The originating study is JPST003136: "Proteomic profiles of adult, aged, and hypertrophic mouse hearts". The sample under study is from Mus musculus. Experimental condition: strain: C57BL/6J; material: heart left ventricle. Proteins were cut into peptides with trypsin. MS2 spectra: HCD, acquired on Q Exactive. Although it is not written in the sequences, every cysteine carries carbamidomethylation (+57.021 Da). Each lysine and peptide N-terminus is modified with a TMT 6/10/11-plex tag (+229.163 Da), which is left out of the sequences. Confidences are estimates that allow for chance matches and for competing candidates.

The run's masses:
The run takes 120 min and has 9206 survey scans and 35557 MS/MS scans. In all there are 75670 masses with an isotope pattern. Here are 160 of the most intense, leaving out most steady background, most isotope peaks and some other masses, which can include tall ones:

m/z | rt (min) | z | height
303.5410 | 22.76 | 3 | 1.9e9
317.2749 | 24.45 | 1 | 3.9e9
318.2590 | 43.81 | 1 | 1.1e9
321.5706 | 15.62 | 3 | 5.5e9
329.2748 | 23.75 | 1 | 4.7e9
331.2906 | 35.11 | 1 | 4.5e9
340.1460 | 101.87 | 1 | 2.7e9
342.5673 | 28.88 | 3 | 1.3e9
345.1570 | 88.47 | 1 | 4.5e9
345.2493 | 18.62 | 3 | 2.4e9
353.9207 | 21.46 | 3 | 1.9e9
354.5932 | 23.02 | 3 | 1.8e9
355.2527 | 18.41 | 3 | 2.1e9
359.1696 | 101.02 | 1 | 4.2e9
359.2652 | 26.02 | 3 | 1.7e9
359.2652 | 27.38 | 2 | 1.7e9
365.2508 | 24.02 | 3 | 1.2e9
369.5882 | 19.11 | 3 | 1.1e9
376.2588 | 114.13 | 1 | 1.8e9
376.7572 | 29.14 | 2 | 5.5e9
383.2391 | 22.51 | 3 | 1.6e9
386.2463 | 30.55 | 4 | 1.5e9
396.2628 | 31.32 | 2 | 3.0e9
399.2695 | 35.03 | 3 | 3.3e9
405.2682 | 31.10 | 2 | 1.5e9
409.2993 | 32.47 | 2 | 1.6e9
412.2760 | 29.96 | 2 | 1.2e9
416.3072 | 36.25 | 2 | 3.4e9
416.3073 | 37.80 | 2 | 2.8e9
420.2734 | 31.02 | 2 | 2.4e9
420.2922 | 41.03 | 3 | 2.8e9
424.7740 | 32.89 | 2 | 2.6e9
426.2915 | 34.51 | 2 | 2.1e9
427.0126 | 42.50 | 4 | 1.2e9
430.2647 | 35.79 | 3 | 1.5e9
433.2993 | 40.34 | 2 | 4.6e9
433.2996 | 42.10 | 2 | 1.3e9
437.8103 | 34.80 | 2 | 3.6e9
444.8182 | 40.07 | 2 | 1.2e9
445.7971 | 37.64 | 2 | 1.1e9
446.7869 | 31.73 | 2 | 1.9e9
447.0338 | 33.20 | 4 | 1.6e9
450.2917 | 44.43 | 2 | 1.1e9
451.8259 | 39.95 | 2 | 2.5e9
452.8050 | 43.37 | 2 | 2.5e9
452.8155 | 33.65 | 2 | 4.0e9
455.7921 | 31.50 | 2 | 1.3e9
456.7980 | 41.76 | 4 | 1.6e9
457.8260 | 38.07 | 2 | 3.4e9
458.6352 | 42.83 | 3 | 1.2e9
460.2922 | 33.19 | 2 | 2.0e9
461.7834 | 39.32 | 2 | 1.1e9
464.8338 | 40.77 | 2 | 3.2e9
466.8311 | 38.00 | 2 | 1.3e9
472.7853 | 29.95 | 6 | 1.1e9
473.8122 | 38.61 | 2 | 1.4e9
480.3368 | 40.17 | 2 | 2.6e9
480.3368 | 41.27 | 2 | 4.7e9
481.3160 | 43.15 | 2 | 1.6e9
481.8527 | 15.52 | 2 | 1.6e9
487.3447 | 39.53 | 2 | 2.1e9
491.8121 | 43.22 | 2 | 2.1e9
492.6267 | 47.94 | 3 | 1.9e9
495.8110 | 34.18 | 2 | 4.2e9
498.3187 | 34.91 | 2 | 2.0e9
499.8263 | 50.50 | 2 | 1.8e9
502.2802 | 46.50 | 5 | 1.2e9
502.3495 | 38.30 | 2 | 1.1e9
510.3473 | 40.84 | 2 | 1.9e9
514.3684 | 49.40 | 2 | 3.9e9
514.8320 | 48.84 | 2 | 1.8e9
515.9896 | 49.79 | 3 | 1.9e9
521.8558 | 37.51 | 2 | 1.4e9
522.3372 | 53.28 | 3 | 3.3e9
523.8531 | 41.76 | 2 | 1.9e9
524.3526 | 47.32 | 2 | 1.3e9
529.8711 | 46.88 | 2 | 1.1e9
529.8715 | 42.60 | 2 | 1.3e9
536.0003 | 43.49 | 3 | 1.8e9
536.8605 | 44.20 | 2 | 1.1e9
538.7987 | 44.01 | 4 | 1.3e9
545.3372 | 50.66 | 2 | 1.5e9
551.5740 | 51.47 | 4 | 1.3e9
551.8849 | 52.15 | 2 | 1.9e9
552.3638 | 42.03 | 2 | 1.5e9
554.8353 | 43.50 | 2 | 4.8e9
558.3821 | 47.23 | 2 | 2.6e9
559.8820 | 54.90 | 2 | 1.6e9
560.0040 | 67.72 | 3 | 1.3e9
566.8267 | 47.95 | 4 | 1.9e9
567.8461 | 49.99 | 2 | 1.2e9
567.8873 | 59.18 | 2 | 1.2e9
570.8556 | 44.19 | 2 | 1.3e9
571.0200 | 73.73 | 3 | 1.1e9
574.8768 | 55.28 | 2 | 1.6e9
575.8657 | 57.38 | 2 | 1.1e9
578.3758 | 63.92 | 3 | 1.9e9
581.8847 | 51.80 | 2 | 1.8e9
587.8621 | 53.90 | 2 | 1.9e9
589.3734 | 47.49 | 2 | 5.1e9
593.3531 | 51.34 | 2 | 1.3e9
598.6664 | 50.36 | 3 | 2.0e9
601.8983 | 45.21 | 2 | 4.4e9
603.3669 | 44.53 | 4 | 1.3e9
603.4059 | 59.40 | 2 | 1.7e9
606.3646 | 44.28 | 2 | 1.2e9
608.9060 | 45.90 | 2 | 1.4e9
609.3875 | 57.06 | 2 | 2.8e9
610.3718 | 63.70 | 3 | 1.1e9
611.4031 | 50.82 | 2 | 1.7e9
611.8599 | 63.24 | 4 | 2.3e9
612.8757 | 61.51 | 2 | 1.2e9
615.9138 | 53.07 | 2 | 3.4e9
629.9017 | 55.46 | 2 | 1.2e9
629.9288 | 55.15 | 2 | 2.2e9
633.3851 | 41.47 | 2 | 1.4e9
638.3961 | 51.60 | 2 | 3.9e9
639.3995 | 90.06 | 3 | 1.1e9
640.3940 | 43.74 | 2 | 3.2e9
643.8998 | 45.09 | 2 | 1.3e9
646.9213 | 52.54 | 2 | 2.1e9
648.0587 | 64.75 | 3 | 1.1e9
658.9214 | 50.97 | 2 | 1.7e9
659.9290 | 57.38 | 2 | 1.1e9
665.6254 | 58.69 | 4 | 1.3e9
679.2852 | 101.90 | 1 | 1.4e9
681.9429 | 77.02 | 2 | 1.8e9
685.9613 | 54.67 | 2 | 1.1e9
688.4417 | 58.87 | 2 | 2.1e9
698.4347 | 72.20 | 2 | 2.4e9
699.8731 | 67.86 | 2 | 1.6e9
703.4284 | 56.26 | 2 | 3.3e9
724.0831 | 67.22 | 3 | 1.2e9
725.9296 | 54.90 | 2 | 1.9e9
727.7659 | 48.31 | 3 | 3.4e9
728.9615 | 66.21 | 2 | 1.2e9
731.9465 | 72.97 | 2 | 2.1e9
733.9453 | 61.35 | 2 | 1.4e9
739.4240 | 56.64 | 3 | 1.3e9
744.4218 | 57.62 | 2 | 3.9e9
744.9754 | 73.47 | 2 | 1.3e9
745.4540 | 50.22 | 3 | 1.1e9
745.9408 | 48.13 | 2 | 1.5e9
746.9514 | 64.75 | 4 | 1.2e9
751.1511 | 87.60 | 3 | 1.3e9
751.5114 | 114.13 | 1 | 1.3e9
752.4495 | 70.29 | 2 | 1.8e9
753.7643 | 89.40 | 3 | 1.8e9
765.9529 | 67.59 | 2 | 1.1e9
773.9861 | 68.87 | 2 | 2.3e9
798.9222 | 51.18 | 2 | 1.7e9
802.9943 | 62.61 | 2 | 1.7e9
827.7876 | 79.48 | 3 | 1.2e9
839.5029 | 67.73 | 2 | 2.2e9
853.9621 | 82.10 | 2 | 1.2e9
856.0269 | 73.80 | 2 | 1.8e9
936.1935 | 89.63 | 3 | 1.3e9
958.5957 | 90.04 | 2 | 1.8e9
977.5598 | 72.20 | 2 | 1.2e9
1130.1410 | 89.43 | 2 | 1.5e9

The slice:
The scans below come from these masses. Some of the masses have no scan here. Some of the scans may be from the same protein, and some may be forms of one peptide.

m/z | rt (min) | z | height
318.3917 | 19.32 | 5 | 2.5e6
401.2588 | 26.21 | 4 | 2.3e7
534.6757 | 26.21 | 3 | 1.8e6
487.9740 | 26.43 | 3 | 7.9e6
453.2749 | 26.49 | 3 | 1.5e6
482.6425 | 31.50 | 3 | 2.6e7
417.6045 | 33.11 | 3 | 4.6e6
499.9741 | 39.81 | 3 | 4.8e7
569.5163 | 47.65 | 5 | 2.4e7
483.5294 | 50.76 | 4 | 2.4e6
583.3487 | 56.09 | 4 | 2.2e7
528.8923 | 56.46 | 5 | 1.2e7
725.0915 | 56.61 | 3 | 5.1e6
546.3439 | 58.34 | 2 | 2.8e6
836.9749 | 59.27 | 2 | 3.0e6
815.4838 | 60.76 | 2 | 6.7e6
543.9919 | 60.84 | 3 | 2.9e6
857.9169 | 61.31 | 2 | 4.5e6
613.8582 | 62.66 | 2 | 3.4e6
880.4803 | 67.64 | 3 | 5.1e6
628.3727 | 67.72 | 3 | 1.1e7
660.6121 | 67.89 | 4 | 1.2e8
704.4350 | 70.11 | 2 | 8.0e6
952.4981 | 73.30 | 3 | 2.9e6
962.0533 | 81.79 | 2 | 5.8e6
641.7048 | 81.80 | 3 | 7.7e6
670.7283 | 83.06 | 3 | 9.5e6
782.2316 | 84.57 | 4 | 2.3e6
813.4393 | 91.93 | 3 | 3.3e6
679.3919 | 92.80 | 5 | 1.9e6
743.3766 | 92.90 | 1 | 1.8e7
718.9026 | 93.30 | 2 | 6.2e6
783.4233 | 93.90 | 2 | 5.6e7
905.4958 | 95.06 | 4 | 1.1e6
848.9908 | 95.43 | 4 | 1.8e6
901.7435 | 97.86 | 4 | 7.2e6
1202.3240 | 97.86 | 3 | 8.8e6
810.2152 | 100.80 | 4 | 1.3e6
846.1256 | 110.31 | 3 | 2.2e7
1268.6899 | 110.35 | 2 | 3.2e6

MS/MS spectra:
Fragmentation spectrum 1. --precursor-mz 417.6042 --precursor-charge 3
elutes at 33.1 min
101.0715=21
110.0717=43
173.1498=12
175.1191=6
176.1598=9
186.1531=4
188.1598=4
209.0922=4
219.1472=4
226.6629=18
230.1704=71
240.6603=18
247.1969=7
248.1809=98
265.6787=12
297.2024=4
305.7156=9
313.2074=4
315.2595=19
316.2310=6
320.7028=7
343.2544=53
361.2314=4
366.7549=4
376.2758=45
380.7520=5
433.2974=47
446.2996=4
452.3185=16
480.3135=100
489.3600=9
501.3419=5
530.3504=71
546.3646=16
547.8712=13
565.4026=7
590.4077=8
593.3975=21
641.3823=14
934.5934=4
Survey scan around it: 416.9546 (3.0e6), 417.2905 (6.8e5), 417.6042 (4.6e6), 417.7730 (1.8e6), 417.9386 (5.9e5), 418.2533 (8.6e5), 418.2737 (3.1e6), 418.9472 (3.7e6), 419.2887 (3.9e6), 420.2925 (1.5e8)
Suggested sequence: IHLQPGK
Assignment confidence: high, 99%
Next best: none
Fragment ions:
376.28 y1
433.30 y2
530.35 y3
265.68 y3++
343.25 b1
480.31 b2
240.66 b2++
593.40 b3
297.20 b3++
361.23 b4++
641.38 y4-NH3
315.26 a1
452.32 a2
565.40 a3
101.07 imm Q
110.07 imm H
230.17 cleaved tag

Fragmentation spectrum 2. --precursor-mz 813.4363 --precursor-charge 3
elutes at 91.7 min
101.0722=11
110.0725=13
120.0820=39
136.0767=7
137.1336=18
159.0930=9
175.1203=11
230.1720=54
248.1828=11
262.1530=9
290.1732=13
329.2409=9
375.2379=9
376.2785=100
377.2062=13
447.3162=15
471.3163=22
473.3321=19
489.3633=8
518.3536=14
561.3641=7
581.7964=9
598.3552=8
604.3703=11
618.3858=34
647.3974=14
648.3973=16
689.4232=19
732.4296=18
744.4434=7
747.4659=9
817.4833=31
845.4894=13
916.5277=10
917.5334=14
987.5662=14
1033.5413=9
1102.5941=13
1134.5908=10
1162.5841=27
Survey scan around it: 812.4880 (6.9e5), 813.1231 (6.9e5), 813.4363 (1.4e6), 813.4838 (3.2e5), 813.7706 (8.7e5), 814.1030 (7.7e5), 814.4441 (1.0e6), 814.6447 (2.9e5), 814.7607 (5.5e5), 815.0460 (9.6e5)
Suggested sequence: VAAFAQFGSDLDAATQQLLSR
Assignment confidence: high, 99%
Next best: none
Fragment ions:
175.12 y1
262.15 y2
375.24 y3
744.44 y6
845.49 y7
916.53 y8
987.57 y9
1102.59 y10
329.24 b1
471.32 b3
618.39 b4
689.42 b5
817.48 b6
101.07 imm Q
120.08 imm F
230.17 cleaved tag

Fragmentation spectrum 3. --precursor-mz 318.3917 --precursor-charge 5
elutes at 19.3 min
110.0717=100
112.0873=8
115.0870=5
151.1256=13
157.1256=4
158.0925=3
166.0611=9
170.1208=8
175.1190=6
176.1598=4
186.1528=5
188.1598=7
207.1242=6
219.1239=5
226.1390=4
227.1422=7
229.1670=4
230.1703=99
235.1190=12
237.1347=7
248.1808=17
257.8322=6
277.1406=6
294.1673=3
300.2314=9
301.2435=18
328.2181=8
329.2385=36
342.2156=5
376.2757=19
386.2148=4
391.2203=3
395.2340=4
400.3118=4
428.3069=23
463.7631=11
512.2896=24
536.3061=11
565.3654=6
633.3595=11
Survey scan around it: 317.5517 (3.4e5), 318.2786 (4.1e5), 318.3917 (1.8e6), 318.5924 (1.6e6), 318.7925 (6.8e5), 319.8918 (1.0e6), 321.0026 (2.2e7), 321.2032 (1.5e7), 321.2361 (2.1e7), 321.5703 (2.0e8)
Suggested sequence: VVHPHRPCK
Assignment confidence: high, 99%
Next best: none
Fragment ions:
376.28 y1
536.31 y2
633.36 y3
395.23 y4++
463.76 y5++
512.29 y6++
329.24 b1
428.31 b2
565.37 b3
301.24 a1
400.31 a2
207.12 HP-CO internal
235.12 HP internal
237.13 VH internal
294.17 HR internal
391.22 PHR internal
110.07 imm H
112.09 imm R-NH3
230.17 cleaved tag

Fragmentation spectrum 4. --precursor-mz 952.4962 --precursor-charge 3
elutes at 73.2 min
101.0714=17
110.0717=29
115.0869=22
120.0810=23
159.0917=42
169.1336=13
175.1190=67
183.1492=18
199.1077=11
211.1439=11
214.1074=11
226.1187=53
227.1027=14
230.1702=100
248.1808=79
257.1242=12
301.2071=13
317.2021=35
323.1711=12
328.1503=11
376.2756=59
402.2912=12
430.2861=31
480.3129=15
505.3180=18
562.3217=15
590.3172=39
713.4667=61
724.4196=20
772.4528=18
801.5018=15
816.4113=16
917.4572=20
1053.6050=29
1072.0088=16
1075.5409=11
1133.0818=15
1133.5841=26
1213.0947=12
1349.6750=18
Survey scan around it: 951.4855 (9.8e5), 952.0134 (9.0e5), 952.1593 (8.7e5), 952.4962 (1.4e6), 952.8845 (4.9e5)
Suggested sequence: SLCPETWPMWAGRPQDGVAVLVR as its M+1 isotope
Assignment confidence: fairly high, 90%
Next best: none
Fragment ions:
175.12 y1
713.47 y7
1053.61 y10
1133.08 y20++
1213.09 y21++
317.20 b1
430.29 b2
590.32 b3
816.41 b5
917.46 b6
402.29 a2
562.32 a3
328.15 PET internal
101.07 imm Q
159.09 imm W
230.17 cleaved tag
1133.58 y20++ 13C

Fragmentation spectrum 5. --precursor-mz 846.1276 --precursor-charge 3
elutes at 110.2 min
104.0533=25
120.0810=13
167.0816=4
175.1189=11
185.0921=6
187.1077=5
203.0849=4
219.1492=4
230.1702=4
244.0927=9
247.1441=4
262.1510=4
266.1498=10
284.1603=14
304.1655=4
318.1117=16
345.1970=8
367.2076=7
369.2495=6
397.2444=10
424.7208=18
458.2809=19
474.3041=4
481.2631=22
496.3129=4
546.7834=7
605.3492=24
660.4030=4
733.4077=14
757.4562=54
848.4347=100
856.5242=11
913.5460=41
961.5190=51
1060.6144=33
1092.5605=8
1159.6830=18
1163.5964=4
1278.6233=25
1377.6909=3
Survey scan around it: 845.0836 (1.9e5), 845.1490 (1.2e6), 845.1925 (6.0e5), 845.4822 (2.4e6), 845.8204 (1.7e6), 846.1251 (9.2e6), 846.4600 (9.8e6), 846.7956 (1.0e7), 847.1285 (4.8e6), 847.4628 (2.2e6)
Suggested sequence: DLFQDLMADVVFGVPSVIVSR
Assignment confidence: high, 99%
Next best: none
Fragment ions:
175.12 y1
262.15 y2
474.30 y4
660.40 y6
757.46 y7
856.52 y8
913.55 y9
1060.61 y10
1159.68 y11
345.20 b1
458.28 b2
605.35 b3
733.41 b4
848.43 b5
961.52 b6
1092.56 b7
1163.60 b8
1278.62 b9
1377.69 b10
167.08 PS-H2O internal
185.09 PS internal
187.11 SV internal
203.08 MA internal
219.15 VF-CO internal
244.09 QD internal
247.14 VF internal
266.15 VPS-H2O internal
284.16 VPS internal
304.17 VFG internal
318.11 MAD internal
397.24 PSVI internal
496.31 PSVIV internal
104.05 imm M
120.08 imm F
230.17 cleaved tag

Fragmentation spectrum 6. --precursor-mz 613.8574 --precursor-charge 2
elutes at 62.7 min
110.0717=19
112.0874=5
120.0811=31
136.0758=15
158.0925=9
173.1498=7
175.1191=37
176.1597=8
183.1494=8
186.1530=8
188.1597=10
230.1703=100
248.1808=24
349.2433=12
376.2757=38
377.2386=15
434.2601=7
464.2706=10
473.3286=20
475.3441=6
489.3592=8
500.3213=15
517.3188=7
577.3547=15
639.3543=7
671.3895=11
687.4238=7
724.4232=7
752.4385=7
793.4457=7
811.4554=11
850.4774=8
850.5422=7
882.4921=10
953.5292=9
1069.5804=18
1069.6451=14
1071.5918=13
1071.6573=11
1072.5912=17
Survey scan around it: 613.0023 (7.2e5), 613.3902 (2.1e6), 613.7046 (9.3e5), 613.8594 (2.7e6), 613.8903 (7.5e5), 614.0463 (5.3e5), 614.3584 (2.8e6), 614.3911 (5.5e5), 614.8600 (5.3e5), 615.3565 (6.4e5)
Suggested sequence: FSLFSAAVR
Assignment confidence: high, 99%
Next best: none
Fragment ions:
175.12 y1
850.48 y8
377.24 b1
464.27 b2
577.35 b3
724.42 b4
811.46 b5
882.49 b6
953.53 b7
158.09 y1-NH3
793.45 b5-H2O
349.24 a1
112.09 imm R-NH3
120.08 imm F
230.17 cleaved tag

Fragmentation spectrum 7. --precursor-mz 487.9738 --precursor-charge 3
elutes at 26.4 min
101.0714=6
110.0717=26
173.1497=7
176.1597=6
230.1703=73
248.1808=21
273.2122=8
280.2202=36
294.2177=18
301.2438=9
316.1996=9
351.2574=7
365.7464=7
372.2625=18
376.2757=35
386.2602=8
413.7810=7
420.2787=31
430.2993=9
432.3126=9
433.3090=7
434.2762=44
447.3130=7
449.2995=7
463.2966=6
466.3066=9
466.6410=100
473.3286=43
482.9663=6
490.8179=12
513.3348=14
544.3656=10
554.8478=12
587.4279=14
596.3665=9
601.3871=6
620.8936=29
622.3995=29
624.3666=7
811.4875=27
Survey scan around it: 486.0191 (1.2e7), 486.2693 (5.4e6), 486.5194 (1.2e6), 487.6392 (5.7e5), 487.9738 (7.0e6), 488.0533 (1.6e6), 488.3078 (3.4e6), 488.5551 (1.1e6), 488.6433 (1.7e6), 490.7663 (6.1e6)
Suggested sequence: KPSM[Oxidation]APK
Assignment confidence: high, 99%
Next best: none
Fragment ions:
376.28 y1
473.33 y2
544.37 y3
587.43 b1
294.22 b1++
386.26 b3++
811.49 y6-CH4SO
466.64 p-CH4SO+++
230.17 cleaved tag

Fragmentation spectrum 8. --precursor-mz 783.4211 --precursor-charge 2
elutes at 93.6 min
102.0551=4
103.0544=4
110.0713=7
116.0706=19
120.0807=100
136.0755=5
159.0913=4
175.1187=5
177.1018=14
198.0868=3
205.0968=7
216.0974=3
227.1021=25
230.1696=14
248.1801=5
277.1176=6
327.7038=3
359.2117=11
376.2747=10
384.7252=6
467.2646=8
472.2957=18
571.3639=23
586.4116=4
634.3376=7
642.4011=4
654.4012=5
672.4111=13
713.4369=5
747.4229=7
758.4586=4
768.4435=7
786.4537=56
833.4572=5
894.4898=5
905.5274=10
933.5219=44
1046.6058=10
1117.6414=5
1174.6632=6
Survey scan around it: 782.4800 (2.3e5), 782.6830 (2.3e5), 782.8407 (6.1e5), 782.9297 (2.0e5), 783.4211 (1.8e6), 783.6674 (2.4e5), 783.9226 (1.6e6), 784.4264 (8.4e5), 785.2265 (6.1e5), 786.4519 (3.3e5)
Suggested sequence: EIVTNFLAGFEP
Assignment confidence: fairly high, 90%
Next best: none
Fragment ions:
116.07 y1
359.21 b1
472.30 b2
571.36 b3
672.41 b4
786.45 b5
933.52 b6
1046.61 b7
1117.64 b8
1174.66 b9
227.10 y2-H2O
654.40 b4-H2O
768.44 b5-H2O
758.46 a5
905.53 a6
177.10 GF-CO internal
198.09 TN-H2O internal
205.10 GF internal
216.10 TN internal
277.12 FE internal
102.06 imm E
120.08 imm F
230.17 cleaved tag

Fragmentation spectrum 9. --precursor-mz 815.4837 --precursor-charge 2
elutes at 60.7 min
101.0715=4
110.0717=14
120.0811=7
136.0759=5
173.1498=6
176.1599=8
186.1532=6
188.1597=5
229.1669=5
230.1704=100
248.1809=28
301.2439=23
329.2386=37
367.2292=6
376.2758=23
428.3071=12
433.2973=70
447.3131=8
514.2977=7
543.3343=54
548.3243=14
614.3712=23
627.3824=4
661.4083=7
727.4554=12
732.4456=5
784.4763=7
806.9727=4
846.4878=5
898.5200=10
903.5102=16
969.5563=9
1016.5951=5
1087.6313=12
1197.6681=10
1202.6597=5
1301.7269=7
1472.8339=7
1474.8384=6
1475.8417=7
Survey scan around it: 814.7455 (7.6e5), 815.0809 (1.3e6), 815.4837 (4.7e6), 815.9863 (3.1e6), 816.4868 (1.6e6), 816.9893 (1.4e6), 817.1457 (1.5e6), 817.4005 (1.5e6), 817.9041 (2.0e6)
Suggested sequence: VVDALGNAIDGK
Assignment confidence: high, 99%
Next best: none
Fragment ions:
376.28 y1
433.30 y2
548.32 y3
661.41 y4
732.45 y5
846.49 y6
903.51 y7
1016.60 y8
1087.63 y9
1202.66 y10
1301.73 y11
329.24 b1
428.31 b2
543.33 b3
614.37 b4
727.46 b5
784.48 b6
898.52 b7
969.56 b8
1197.67 b10
301.24 a1
806.97 p-NH3++
230.17 cleaved tag

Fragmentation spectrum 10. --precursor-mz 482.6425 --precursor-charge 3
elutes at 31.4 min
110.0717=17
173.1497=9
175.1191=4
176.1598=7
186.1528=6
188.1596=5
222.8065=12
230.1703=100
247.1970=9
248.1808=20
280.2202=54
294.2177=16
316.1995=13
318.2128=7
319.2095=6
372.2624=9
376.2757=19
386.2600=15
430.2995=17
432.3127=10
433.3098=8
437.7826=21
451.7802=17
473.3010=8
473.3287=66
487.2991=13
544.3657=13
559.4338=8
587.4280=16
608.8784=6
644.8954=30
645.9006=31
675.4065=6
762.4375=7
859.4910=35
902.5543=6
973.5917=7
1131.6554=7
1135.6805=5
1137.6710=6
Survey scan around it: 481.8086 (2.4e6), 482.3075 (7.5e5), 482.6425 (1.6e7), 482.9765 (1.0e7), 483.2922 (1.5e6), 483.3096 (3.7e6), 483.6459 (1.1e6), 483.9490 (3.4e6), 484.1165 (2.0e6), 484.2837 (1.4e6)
Compared with scan 7, the neutral mass is about 15.99 Da lighter. The peaks in common include scan 7's b1, b1++, b3++, y1, y2 and y3.
Suggested sequence: KPSMAPK
Assignment confidence: high, 99%
Next best: none
Fragment ions:
376.28 y1
473.33 y2
544.37 y3
675.41 y4
762.44 y5
859.49 y6
587.43 b1
294.22 b1++
386.26 b3++
902.55 b4
451.78 b4++
973.59 b5
487.30 b5++
559.43 a1
230.17 cleaved tag

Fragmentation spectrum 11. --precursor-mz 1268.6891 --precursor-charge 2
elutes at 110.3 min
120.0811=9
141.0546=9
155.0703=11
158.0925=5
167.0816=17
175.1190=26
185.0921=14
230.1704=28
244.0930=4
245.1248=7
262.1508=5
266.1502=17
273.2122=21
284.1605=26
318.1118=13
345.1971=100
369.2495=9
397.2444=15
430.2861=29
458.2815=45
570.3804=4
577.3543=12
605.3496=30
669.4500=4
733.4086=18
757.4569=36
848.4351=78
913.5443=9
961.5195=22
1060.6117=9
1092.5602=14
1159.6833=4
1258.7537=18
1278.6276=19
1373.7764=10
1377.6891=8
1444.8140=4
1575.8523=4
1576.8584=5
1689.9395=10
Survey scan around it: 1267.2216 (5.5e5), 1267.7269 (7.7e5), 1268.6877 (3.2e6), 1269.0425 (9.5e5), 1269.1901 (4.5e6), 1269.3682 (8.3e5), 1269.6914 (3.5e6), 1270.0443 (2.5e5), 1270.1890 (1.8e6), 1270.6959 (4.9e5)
Same neutral mass as scan 5, in a different charge state and at about the same time. Shared peaks include scan 5's b9, b10, y1, y2, y7, y9, y10 and y11.
Suggested sequence: DLFQDLMADVVFGVPSVIVSR
Assignment confidence: high, 99%
Next best: none
Fragment ions:
175.12 y1
262.15 y2
757.46 y7
913.54 y9
1060.61 y10
1159.68 y11
1258.75 y12
1373.78 y13
1444.81 y14
1575.85 y15
345.20 b1
458.28 b2
605.35 b3
733.41 b4
848.44 b5
961.52 b6
1092.56 b7
1278.63 b9
1377.69 b10
158.09 y1-NH3
245.12 y2-NH3
430.29 a2
577.35 a3
167.08 PS-H2O internal
185.09 PS internal
244.09 QD internal
266.15 VPS-H2O internal
284.16 VPS internal
318.11 MAD internal
397.24 PSVI internal
120.08 imm F
230.17 cleaved tag
1576.86 y15 13C

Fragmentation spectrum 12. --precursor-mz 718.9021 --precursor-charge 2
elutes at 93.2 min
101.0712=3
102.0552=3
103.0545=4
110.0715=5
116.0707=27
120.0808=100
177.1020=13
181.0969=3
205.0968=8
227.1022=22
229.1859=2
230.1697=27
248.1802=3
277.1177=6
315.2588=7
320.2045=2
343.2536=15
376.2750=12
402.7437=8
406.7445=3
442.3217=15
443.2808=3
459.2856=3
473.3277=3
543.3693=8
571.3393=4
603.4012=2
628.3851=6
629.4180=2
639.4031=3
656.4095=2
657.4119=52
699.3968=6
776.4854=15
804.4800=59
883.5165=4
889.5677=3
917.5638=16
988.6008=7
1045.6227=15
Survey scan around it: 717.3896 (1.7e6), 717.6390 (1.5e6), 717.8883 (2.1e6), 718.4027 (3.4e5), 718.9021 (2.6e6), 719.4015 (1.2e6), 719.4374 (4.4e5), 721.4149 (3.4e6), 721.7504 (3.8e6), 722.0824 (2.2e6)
Compared with scan 8, this peptide measures about 129.04 Da lighter. The peaks in common include that scan's y1. Moved by the same mass: that scan's b2 to 343.25 (b1 here), b3 to 442.32 (b2 here), b4 to 543.37 (b3 here), b5 to 657.41 (b4 here), b6 to 804.48 (b5 here).
Suggested sequence: IVTNFLAGFEP
Assignment confidence: high, 99%
Next best: none
Fragment ions:
116.07 y1
343.25 b1
442.32 b2
543.37 b3
657.41 b4
804.48 b5
917.56 b6
988.60 b7
1045.62 b8
227.10 y2-H2O
639.40 b4-H2O
315.26 a1
629.42 a4
776.49 a5
889.57 a6
177.10 GF-CO internal
205.10 GF internal
277.12 FE internal
102.06 imm E
120.08 imm F
230.17 cleaved tag

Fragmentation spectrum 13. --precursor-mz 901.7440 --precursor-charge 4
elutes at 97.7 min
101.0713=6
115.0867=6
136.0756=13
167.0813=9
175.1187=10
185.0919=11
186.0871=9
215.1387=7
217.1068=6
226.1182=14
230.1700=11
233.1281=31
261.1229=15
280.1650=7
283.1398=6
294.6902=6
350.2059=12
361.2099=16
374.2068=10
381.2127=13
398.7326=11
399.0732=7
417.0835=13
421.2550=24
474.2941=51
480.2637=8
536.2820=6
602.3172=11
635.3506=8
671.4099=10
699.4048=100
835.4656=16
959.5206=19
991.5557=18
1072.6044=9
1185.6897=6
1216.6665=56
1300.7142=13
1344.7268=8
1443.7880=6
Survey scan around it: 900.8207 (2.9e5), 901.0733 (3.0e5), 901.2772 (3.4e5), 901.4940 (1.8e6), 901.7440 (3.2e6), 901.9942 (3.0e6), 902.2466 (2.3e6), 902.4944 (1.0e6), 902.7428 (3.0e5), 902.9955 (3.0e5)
Suggested sequence: MLPQPYLLDPSITLGQYVQPQGVTVVDFVR as its M+1 isotope
Assignment confidence: high, 98%
Next best: none
Fragment ions:
175.12 y1
421.26 y3
536.28 y4
635.35 y5
835.47 y7
991.56 y9
1216.67 y11
1344.73 y12
1443.79 y13
361.21 b1
474.29 b2
699.40 b4
959.52 b6
1072.60 b7
1185.69 b8
1300.71 b9
671.41 a4
167.08 PS-H2O internal
185.09 PS internal
186.09 GQ internal
215.14 IT internal
226.12 PQ internal
233.13 PY-CO internal
261.12 PY internal
283.14 PQG internal
374.21 PYL internal
602.32 PYLLD internal
101.07 imm Q
136.08 imm Y
230.17 cleaved tag

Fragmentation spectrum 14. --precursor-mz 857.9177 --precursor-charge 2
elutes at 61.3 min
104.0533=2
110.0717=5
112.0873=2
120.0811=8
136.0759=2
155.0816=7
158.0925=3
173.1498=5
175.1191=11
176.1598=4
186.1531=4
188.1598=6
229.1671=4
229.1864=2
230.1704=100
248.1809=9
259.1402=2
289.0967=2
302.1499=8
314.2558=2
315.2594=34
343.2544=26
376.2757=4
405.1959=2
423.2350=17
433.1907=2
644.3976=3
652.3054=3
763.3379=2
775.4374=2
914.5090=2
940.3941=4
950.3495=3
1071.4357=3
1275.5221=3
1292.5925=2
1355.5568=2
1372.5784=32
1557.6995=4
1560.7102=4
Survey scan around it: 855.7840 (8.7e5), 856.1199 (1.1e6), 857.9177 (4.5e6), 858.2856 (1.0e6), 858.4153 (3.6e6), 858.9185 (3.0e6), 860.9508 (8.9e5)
Suggested sequence: IPGFMCQGGDFTR
Assignment confidence: high, 99%
Next best: none
Fragment ions:
175.12 y1
423.24 y3
652.31 y6
940.39 y8
1071.44 y9
1275.52 y11
1372.58 y12
343.25 b1
644.40 b4
775.44 b5
1292.59 b10
158.09 y1-NH3
259.14 y2-NH3
763.34 y7-NH3
1355.56 y12-NH3
315.26 a1
155.08 PG internal
289.10 CQ internal
302.15 PGF internal
433.19 PGFM internal
104.05 imm M
112.09 imm R-NH3
120.08 imm F
230.17 cleaved tag

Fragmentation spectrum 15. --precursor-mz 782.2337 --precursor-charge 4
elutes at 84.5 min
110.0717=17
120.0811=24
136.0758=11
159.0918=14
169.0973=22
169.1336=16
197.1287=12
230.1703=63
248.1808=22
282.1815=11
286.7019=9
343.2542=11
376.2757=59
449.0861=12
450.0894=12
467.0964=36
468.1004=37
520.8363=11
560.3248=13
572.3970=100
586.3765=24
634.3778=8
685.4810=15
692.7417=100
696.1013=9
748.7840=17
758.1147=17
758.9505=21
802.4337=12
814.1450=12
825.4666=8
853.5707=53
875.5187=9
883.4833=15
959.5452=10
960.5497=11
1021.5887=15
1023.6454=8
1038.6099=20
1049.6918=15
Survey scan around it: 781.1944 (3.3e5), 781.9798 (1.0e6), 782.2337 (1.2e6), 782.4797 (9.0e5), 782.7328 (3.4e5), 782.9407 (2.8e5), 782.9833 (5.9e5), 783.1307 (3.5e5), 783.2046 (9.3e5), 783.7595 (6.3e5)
Suggested sequence: LLSLLRDVYVDSKDPVPALPVK as its M+1 isotope
Assignment confidence: fairly high, 90%
Next best: none
Fragment ions:
376.28 y1
572.40 y3
286.70 y3++
685.48 y4
853.57 y6
1049.69 y8
343.25 b1
520.84 b7++
758.95 b11++
1038.61 b14++
692.74 b14+++
758.11 b16+++
814.15 b18+++
1023.65 b7-NH3
169.10 PA internal
169.13 PV-CO internal
197.13 PV internal
282.18 PAL internal
560.32 DSK internal
136.08 imm Y
230.17 cleaved tag

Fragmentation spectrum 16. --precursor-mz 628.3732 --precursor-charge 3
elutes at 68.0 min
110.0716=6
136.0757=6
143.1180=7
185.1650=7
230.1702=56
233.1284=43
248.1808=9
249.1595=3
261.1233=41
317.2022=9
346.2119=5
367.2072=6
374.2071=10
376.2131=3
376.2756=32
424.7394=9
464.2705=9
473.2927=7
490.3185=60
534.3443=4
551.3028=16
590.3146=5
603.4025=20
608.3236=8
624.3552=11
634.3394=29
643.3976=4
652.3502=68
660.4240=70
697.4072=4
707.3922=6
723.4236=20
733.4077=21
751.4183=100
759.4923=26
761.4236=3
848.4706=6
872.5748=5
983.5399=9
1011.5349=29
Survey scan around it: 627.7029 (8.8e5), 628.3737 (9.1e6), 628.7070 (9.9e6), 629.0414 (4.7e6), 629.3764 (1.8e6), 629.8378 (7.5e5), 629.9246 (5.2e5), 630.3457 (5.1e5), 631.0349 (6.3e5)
Suggested sequence: SFSTVPYIVGINK
Assignment confidence: high, 99%
Next best: none
Fragment ions:
376.28 y1
490.32 y2
603.40 y3
660.42 y4
759.49 y5
872.57 y6
317.20 b1
464.27 b2
551.30 b3
652.35 b4
751.42 b5
848.47 b6
1011.53 b7
473.29 y2-NH3
643.40 y4-NH3
634.34 b4-H2O
733.41 b5-H2O
624.36 a4
723.42 a5
983.54 a7
233.13 PY-CO internal
261.12 PY internal
374.21 PYI internal
136.08 imm Y
230.17 cleaved tag

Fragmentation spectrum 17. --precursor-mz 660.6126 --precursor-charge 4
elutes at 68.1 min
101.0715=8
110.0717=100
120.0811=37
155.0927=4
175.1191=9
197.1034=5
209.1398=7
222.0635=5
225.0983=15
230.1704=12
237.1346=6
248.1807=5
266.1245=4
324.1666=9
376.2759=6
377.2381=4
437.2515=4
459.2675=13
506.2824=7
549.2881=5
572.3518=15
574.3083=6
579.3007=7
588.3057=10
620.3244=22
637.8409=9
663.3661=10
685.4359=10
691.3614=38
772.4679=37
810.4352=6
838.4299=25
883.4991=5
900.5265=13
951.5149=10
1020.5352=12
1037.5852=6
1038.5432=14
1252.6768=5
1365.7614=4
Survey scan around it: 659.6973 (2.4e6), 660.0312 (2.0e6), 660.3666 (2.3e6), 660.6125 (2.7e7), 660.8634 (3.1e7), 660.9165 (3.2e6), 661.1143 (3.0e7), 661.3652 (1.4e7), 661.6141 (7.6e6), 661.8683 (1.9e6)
Suggested sequence: FENAFLSHVISQHQSLLGNIR
Assignment confidence: high, 99%
Next best: none
Fragment ions:
175.12 y1
459.27 y4
572.35 y5
685.44 y6
772.47 y7
900.53 y8
1037.59 y9
1252.68 y11
1365.76 y12
377.24 b1
506.28 b2
620.32 b3
691.36 b4
838.43 b5
951.51 b6
1038.54 b7
588.31 b8++
637.84 b9++
883.50 y8-NH3
1020.54 b7-H2O
579.30 b8-H2O++
663.37 a4
810.44 a5
197.10 SH-CO internal
209.14 HV-CO internal
225.10 SH internal
237.13 HV internal
266.12 QH internal
324.17 SHV internal
437.25 LSHV internal
101.07 imm Q
110.07 imm H
120.08 imm F
230.17 cleaved tag

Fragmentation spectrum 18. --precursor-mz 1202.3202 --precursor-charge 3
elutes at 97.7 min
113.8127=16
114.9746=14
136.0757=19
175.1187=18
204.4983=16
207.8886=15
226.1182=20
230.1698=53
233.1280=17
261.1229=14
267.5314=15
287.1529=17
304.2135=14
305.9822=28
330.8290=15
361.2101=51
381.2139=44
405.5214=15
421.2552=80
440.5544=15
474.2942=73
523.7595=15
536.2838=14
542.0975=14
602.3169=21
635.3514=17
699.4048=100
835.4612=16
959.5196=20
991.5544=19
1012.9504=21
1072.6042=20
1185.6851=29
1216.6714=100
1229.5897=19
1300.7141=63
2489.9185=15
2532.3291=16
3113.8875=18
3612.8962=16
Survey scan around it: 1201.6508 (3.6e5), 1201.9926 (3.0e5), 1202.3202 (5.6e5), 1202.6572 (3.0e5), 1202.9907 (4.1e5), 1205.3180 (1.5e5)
Suggested sequence: MLPQPYLLDPSITLGQYVQPQGVTVVDFVR as its M+2 isotope
Assignment confidence: low, 40%
Next best: MLPQPYLLDPSITLGQYVQ[Deamidated]PQGVTVVDFVR as its M+1 isotope (very low, 25%); MLPQPYLLDPSITLGQ[Deamidated]YVQPQGVTVVDFVR as its M+1 isotope (very low, 25%)
The 1 Da shift has two readings: isotope or deamidation.
Fragment ions, assuming the first:
175.12 y1
421.26 y3
536.28 y4
635.35 y5
835.46 y7
991.55 y9
1216.67 y11
361.21 b1
474.29 b2
699.40 b4
959.52 b6
1072.60 b7
1185.69 b8
1300.71 b9
226.12 PQ internal
233.13 PY-CO internal
261.12 PY internal
602.32 PYLLD internal
136.08 imm Y
230.17 cleaved tag

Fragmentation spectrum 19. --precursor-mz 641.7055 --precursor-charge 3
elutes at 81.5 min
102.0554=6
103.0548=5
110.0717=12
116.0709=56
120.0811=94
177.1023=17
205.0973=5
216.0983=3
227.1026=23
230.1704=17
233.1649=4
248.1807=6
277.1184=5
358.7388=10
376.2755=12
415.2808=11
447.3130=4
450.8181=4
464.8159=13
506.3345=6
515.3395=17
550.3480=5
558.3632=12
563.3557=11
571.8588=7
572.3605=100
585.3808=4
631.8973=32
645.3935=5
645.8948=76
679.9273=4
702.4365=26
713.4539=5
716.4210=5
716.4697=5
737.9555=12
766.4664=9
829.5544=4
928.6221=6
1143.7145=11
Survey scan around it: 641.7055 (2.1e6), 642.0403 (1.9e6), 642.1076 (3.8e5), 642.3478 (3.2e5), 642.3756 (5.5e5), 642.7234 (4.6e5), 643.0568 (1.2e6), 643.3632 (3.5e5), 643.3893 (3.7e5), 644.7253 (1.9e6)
Relative to scan 8, the neutral mass is about 357.27 Da heavier. Recurring here: that scan's y1. Moved by the same mass: that scan's b1 to 716.47 (b2 here), b2 to 829.55 (b3 here), b3 to 928.62 (b4 here), b5 to 1143.71 (b6 here).
Suggested sequence: KEIVTNFLAGFEP
Assignment confidence: high, 99%
Next best: none
Fragment ions:
116.07 y1
716.47 b2
358.74 b2++
829.55 b3
415.28 b3++
928.62 b4
464.82 b4++
515.34 b5++
1143.71 b6
572.36 b6++
645.89 b7++
702.44 b8++
737.96 b9++
766.47 b10++
227.10 y2-H2O
506.33 b5-H2O++
563.36 b6-H2O++
177.10 GF-CO internal
205.10 GF internal
216.10 TN internal
277.12 FE internal
102.06 imm E
120.08 imm F
230.17 cleaved tag

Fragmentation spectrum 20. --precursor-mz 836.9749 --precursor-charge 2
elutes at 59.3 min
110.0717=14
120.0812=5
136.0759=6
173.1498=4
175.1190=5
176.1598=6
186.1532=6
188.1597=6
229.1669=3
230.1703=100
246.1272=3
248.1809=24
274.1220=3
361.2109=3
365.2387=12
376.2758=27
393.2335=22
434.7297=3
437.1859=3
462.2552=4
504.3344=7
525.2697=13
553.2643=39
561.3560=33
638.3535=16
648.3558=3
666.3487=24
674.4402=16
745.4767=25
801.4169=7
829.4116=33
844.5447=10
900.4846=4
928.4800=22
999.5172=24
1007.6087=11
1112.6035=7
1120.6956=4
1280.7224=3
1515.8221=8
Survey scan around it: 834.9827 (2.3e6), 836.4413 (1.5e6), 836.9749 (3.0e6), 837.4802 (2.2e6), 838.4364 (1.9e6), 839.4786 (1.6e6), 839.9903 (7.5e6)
Suggested sequence: YCIYVAIGQK
Assignment confidence: high, 99%
Next best: none
Fragment ions:
376.28 y1
504.33 y2
561.36 y3
674.44 y4
745.48 y5
844.54 y6
1007.61 y7
1120.70 y8
1280.72 y9
393.23 b1
553.26 b2
666.35 b3
829.41 b4
928.48 b5
999.52 b6
1112.60 b7
365.24 a1
525.27 a2
638.35 a3
801.42 a4
900.48 a5
246.13 CI-CO internal
274.12 CI internal
437.19 CIY internal
136.08 imm Y
230.17 cleaved tag

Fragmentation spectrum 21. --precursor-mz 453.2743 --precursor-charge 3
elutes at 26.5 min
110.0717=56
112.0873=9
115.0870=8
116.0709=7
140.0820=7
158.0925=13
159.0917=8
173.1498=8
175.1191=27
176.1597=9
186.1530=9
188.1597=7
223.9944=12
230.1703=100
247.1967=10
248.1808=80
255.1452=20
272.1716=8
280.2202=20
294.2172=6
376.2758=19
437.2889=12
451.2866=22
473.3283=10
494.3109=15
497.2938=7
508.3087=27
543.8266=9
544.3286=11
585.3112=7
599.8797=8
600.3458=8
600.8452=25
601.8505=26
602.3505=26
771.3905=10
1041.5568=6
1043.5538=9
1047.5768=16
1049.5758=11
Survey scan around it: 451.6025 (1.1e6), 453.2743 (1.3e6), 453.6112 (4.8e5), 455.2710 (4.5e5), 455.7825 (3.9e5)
Suggested sequence: KWQNAPR
Assignment confidence: high, 99%
Next best: none
Fragment ions:
175.12 y1
272.17 y2
585.31 y5
771.39 y6
294.22 b1++
451.29 b3++
508.31 b4++
543.83 b5++
158.09 y1-NH3
255.15 y2-NH3
112.09 imm R-NH3
159.09 imm W
230.17 cleaved tag
544.33 b5++ 13C

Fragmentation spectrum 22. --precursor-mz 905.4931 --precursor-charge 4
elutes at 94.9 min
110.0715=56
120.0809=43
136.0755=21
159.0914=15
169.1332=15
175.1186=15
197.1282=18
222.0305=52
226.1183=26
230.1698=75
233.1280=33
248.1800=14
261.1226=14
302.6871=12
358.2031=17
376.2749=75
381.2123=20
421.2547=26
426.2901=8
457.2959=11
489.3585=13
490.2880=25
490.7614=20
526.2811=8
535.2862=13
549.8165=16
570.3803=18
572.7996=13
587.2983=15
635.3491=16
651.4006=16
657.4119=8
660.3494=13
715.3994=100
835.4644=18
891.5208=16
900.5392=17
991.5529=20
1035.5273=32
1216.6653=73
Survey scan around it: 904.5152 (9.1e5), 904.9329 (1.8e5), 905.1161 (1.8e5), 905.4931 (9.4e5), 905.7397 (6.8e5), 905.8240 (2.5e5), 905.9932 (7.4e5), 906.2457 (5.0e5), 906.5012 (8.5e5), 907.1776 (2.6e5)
Suggested sequence: M[Oxidation]LPQPYLLDPSITLGQYVQPQGVTVVDFVR
Assignment confidence: fairly high, 90%
Next best: none
Fragment ions:
175.12 y1
421.25 y3
635.35 y5
835.46 y7
991.55 y9
1216.67 y11
490.29 b2
715.40 b4
426.29 b2-CH4SO
651.40 b4-CH4SO
120.08 imm F
136.08 imm Y
230.17 cleaved tag

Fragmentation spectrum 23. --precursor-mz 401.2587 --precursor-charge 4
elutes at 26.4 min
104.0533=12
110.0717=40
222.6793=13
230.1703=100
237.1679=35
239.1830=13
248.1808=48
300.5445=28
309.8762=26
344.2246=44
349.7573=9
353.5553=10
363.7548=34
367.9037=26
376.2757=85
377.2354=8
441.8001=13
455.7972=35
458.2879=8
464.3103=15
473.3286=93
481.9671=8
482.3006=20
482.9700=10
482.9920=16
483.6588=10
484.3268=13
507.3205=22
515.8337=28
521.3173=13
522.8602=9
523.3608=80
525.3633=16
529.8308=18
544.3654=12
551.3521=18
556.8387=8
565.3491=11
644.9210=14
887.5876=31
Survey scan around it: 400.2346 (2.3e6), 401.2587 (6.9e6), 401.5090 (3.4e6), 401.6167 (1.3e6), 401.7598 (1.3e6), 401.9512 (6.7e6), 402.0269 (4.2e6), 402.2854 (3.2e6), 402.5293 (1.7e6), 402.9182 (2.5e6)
Compared with scan 10, the neutral mass is about 156.10 Da heavier. The peaks in common include that scan's y1, y2 and y3. Moved by the same mass, divided by the ion's charge: that scan's b3++ to 464.31 (b4++ here), b4++ to 529.83 (b5++ here), b5++ to 565.35 (b6++ here).
Suggested sequence: RKPSMAPK
Assignment confidence: fairly high, 95%
Next best: none
Fragment ions:
376.28 y1
473.33 y2
237.17 y2++
544.37 y3
464.31 b4++
309.88 b4+++
529.83 b5++
353.56 b5+++
565.35 b6++
377.24 b6+++
363.75 b2-NH3++
455.80 b4-NH3++
521.32 b5-NH3++
556.84 b6-NH3++
104.05 imm M
230.17 cleaved tag

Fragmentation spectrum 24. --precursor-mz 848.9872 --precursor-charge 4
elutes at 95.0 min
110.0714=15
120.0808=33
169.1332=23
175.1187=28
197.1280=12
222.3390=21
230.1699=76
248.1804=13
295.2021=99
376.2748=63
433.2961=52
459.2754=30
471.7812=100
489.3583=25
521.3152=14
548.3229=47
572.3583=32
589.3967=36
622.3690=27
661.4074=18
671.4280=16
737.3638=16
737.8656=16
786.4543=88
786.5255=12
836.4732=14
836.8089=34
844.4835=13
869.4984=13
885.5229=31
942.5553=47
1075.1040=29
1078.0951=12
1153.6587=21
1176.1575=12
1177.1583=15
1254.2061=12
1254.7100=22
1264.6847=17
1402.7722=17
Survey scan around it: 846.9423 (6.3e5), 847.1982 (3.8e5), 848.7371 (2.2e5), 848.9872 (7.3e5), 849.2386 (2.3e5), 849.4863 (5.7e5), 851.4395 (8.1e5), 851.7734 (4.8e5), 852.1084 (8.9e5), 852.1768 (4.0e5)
Suggested sequence: RTGAIVDVPVGEELLGRVVDALGNAIDGK as its M+1 isotope
Assignment confidence: fairly high, 85%
Next best: none
Fragment ions:
376.27 y1
433.30 y2
548.32 y3
661.41 y4
1078.10 y19++
1176.16 y21++
942.56 b7
471.78 b7++
521.32 b8++
844.48 p-NH3++++
230.17 cleaved tag

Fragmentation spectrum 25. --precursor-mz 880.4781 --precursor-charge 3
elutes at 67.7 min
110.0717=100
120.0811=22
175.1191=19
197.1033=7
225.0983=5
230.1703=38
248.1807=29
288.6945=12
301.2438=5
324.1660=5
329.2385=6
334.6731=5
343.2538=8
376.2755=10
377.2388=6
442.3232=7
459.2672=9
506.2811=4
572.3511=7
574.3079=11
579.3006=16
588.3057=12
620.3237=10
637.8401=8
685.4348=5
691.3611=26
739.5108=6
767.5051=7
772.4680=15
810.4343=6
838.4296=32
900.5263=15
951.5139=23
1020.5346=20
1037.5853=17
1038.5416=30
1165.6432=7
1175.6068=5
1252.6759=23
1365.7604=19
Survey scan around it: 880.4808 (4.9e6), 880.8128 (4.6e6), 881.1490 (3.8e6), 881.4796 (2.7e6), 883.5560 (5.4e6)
Same neutral mass as scan 17, at another charge and at about the same time. The peaks in common include that scan's y4, y5, y6, y7, y8, y9, y11 and y12.
Suggested sequence: FENAFLSHVISQHQSLLGNIR
Assignment confidence: high, 99%
Next best: none
Fragment ions:
175.12 y1
459.27 y4
572.35 y5
685.43 y6
772.47 y7
900.53 y8
1037.59 y9
1165.64 y10
1252.68 y11
1365.76 y12
377.24 b1
506.28 b2
620.32 b3
691.36 b4
838.43 b5
951.51 b6
1038.54 b7
1175.61 b8
588.31 b8++
637.84 b9++
1020.53 b7-H2O
579.30 b8-H2O++
810.43 a5
197.10 SH-CO internal
225.10 SH internal
324.17 SHV internal
110.07 imm H
120.08 imm F
230.17 cleaved tag

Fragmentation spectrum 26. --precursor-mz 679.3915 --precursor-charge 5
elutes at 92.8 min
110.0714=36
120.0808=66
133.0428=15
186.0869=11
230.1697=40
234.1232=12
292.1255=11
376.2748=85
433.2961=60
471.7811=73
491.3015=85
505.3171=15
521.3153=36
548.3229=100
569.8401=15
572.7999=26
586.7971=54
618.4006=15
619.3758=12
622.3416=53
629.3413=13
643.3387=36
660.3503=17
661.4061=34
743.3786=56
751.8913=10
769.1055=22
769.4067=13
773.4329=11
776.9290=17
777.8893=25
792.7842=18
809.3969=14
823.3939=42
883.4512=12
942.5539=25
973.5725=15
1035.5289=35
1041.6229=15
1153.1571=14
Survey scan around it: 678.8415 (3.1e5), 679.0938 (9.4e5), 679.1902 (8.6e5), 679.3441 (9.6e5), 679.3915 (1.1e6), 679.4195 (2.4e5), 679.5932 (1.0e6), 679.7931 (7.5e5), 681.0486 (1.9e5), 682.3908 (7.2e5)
Suggested sequence: RTGAIVDVPVGEELLGRVVDALGNAIDGK as its M+1 isotope
Assignment confidence: medium, 70%
Next best: RTGAIVDVPVGEELLGRVVDALGN[Deamidated]AIDGK (very low, 20%)
The 1 Da shift has two readings: isotope or deamidation.
Fragment ions, assuming the first:
376.27 y1
433.30 y2
548.32 y3
661.41 y4
942.55 b7
471.78 b7++
1041.62 b8
521.32 b8++
569.84 b9++
619.38 b10++
776.93 b13++
1153.16 b20++
769.11 b20+++
792.78 b21+++
186.09 NA internal
230.17 cleaved tag

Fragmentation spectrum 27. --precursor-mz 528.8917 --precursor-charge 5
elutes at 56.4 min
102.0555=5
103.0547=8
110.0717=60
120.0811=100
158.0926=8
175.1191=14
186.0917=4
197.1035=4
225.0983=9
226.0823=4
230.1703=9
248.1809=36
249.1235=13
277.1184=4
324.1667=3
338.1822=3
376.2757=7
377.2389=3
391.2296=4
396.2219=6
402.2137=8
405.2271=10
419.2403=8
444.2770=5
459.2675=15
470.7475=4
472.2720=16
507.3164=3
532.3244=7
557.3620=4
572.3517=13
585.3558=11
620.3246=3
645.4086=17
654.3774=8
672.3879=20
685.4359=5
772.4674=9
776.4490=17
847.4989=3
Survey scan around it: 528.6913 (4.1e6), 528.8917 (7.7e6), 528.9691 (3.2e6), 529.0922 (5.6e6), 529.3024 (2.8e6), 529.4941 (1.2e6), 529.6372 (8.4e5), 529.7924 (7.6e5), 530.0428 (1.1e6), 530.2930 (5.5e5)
Suggested sequence: FENAFLSHVISQHQSLLGNIR as its M+1 isotope
Assignment confidence: fairly high, 90%
Next best: none
Fragment ions:
175.12 y1
459.27 y4
572.35 y5
685.44 y6
772.47 y7
377.24 b1
620.32 b3
158.09 y1-NH3
197.10 SH-CO internal
225.10 SH internal
324.17 SHV internal
338.18 LSH internal
102.06 imm E
110.07 imm H
120.08 imm F
230.17 cleaved tag

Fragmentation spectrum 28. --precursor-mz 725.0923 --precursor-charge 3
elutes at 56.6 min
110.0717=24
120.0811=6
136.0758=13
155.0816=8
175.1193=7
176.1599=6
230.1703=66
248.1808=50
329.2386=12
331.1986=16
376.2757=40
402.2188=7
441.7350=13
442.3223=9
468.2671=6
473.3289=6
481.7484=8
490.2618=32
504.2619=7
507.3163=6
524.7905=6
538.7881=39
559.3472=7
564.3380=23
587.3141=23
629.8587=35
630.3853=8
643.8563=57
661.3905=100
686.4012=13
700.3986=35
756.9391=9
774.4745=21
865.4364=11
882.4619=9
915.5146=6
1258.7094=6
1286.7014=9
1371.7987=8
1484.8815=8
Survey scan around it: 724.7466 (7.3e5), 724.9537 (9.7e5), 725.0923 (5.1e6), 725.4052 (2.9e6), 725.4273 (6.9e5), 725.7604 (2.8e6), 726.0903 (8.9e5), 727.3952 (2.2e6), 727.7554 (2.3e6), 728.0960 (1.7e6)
Suggested sequence: GDRGPP[Oxidation]GPPPLILPGMK
Assignment confidence: medium, 70%
Next best: none
Fragment ions:
376.28 y1
507.32 y2
564.34 y3
661.39 y4
331.20 y4++
774.47 y5
402.22 b2
882.46 b7
441.74 b7++
490.26 b8++
538.79 b9++
587.31 b10++
1286.70 b11
643.86 b11++
700.40 b12++
756.94 b13++
865.44 b7-NH3
481.75 b8-NH3++
1258.71 a11
155.08 GP internal
230.17 cleaved tag

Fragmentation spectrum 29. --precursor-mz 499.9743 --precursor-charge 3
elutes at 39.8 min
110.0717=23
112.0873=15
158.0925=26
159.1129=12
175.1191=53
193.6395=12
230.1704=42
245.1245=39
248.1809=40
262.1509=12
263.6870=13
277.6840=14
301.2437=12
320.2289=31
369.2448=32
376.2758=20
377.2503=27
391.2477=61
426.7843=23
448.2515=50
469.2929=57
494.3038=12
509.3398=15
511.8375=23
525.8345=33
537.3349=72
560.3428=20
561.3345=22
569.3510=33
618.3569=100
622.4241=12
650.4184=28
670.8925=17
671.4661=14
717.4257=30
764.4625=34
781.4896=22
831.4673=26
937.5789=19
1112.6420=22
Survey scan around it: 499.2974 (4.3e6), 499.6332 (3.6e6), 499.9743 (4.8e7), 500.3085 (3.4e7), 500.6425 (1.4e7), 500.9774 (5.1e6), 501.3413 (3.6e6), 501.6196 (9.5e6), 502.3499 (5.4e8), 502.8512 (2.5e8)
Suggested sequence: RPAINVGLSVSR
Assignment confidence: high, 99%
Next best: none
Fragment ions:
175.12 y1
262.15 y2
448.25 y4
561.33 y5
618.36 y6
717.43 y7
831.47 y8
1112.64 y11
193.64 b1++
277.68 b3++
781.49 b5
391.25 b5++
937.58 b7
469.29 b7++
525.83 b8++
569.35 b9++
158.09 y1-NH3
245.12 y2-NH3
537.33 b3-NH3
650.42 b4-NH3
764.46 b5-NH3
560.34 b9-H2O++
112.09 imm R-NH3
230.17 cleaved tag

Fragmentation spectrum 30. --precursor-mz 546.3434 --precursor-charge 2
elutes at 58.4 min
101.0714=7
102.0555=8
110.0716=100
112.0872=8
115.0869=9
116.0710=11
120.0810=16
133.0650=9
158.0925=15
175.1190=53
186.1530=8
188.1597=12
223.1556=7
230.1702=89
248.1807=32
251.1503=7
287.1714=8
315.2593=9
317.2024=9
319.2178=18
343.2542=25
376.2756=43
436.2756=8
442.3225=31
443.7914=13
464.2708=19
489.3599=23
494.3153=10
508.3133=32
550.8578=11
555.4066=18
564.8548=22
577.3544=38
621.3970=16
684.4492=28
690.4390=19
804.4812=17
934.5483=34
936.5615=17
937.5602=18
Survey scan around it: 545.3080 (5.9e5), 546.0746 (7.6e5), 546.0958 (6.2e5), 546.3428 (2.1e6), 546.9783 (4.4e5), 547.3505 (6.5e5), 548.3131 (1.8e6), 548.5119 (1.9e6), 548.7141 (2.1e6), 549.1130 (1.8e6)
Suggested sequence: SFLLNLR
Assignment confidence: high, 99%
Next best: none
Fragment ions:
175.12 y1
317.20 b1
464.27 b2
577.35 b3
690.44 b4
804.48 b5
158.09 y1-NH3
436.28 a2
112.09 imm R-NH3
120.08 imm F
230.17 cleaved tag

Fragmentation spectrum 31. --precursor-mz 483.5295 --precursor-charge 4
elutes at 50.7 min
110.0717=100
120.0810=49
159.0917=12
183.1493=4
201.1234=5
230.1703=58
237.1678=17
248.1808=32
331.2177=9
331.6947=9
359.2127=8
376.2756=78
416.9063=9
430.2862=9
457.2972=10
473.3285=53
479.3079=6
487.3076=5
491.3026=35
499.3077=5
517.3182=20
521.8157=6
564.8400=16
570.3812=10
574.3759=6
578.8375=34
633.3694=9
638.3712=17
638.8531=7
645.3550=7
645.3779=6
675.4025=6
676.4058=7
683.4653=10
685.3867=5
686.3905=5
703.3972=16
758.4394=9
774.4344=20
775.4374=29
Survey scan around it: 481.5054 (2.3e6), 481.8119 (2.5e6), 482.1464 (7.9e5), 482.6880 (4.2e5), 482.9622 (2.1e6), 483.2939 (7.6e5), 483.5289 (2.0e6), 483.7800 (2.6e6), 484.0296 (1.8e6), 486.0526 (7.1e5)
Suggested sequence: EFRLPIGNHFDK
Assignment confidence: high, 99%
Next best: none
Fragment ions:
376.28 y1
491.30 y2
638.37 y3
775.44 y4
359.21 b1
331.69 b3++
521.82 b7++
578.84 b8++
645.36 b3-NH3
758.44 b4-NH3
638.85 b9-NH3++
331.22 a1
110.07 imm H
120.08 imm F
230.17 cleaved tag
Further peaks fit a co-eluting peptide: TVSWAVTPK, 3+, precursor 482.96. Ions: b2 430.29, y2 473.33, b3 517.32, y3 574.38, b4 703.40, b5 774.43

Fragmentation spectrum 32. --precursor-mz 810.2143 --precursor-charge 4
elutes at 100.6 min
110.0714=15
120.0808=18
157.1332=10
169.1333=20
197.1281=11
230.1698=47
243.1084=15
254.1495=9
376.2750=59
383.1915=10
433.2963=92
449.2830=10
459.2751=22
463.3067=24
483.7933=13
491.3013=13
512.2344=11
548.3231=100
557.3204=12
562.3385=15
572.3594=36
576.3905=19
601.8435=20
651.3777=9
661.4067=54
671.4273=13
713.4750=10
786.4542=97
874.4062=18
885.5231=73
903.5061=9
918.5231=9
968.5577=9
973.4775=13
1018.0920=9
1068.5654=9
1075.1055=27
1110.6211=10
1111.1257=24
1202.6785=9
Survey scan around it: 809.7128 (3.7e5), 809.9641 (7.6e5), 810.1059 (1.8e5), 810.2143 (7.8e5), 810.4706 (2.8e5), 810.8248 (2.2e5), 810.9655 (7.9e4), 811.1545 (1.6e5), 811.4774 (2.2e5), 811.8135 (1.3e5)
Suggested sequence: TGAIVDVPVGEELLGRVVDALGNAIDGK as its M+2 isotope
Assignment confidence: high, 99%
Next best: none
Fragment ions:
376.28 y1
433.30 y2
548.32 y3
661.41 y4
903.51 y7
459.28 b3
572.36 b4
671.43 b5
786.45 b6
885.52 b7
918.52 b16++
1075.11 b19++
1110.62 b20++
169.13 VP-CO internal
197.13 VP internal
243.11 GNA internal
254.15 PVG internal
383.19 PVGE internal
512.23 PVGEE internal
230.17 cleaved tag
1111.13 b20++ 13C

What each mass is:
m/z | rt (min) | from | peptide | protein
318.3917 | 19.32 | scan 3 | VVHPHRPCK | Myo1c
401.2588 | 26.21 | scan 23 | RKPSMAPK | Ndufaf4
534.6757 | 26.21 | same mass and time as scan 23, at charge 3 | RKPSMAPK | Ndufaf4
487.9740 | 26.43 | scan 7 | KPSM[Oxidation]APK | Ndufaf4
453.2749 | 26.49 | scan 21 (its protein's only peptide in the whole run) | KWQNAPR | Nup58 (rests on one peptide)
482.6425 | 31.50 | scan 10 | KPSMAPK | Ndufaf4
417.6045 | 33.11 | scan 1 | IHLQPGK | Itih2
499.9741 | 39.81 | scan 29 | RPAINVGLSVSR | Atp5f1a
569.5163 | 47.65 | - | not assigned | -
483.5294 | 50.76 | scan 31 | EFRLPIGNHFDK | Ndufaf4
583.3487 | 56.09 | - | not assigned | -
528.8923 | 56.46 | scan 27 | FENAFLSHVISQHQSLLGNIR as its M+1 isotope | Atp5f1a
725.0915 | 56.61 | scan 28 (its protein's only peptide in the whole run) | GDRGPP[Oxidation]GPPPLILPGMK (uncertain) | Col4a2, if the peptide is right (rests on one peptide)
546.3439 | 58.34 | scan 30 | SFLLNLR | Myo1c
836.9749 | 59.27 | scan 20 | YCIYVAIGQK | Atp5f1a
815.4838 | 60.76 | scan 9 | VVDALGNAIDGK | Atp5f1a
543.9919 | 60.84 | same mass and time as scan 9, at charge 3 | VVDALGNAIDGK | Atp5f1a
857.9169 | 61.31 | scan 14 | IPGFMCQGGDFTR | Ppia
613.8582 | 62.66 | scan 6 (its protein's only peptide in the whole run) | FSLFSAAVR | Ccdc51 (or a close relative) (rests on one peptide)
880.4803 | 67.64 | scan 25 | FENAFLSHVISQHQSLLGNIR | Atp5f1a
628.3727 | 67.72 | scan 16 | SFSTVPYIVGINK | Ces1d
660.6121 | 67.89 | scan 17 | FENAFLSHVISQHQSLLGNIR | Atp5f1a
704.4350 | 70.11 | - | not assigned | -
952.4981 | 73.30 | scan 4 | SLCPETWPMWAGRPQDGVAVLVR as its M+1 isotope | Myo1c
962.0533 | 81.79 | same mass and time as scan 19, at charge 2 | KEIVTNFLAGFEP | Atp5f1a
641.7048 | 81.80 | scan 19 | KEIVTNFLAGFEP | Atp5f1a
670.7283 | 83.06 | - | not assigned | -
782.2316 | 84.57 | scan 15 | LLSLLRDVYVDSKDPVPALPVK as its M+1 isotope | Ndufaf4
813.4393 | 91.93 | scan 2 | VAAFAQFGSDLDAATQQLLSR | Atp5f1a
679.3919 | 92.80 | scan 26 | RTGAIVDVPVGEELLGRVVDALGNAIDGK as its M+1 isotope (uncertain) | Atp5f1a
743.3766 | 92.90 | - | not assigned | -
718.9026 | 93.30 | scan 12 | IVTNFLAGFEP | Atp5f1a
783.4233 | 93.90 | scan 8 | EIVTNFLAGFEP | Atp5f1a
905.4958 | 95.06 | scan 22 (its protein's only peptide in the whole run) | M[Oxidation]LPQPYLLDPSITLGQYVQPQGVTVVDFVR | Tsfm (rests on one peptide)
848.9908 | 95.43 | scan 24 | RTGAIVDVPVGEELLGRVVDALGNAIDGK as its M+1 isotope | Atp5f1a
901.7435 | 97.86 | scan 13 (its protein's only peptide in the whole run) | MLPQPYLLDPSITLGQYVQPQGVTVVDFVR as its M+1 isotope | Tsfm (rests on one peptide)
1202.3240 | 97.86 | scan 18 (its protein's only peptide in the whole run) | MLPQPYLLDPSITLGQYVQPQGVTVVDFVR as its M+2 isotope (uncertain) | Tsfm (rests on one peptide)
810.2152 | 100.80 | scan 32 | TGAIVDVPVGEELLGRVVDALGNAIDGK as its M+2 isotope | Atp5f1a
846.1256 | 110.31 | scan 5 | DLFQDLMADVVFGVPSVIVSR | Ces1d
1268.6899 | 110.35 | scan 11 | DLFQDLMADVVFGVPSVIVSR | Ces1d

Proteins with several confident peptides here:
- Scans 2, 8, 9, 12, 17, 19, 20, 24, 25, 26, 27, 29 and 32: 10 peptides of ATP synthase F(1) complex subunit alpha, mitochondrial (Atp5f1a, Q03265). These scans cover residues 133-161, 243-252, 405-416, 443-463, 507-527 and 541-553 of its 553 residues.
- Scans 3, 4 and 30: 3 peptides of Unconventional myosin-Ic (Myo1c, Q9WTI7). These scans cover residues 16-24, 677-699 and 815-821 of its 1063 residues.
- Scans 5, 11 and 16: 2 peptides of Carboxylesterase 1D (Ces1d, Q8VCT4). These scans cover residues 339-351 and 413-433 of its 565 residues.
- Scans 7, 10, 15, 23 and 31: 4 peptides of NADH dehydrogenase [ubiquinone] 1 alpha subcomplex assembly factor 4 (Ndufaf4, Q9D1H6). These scans cover residues 25-32, 61-82 and 91-102 of its 173 residues.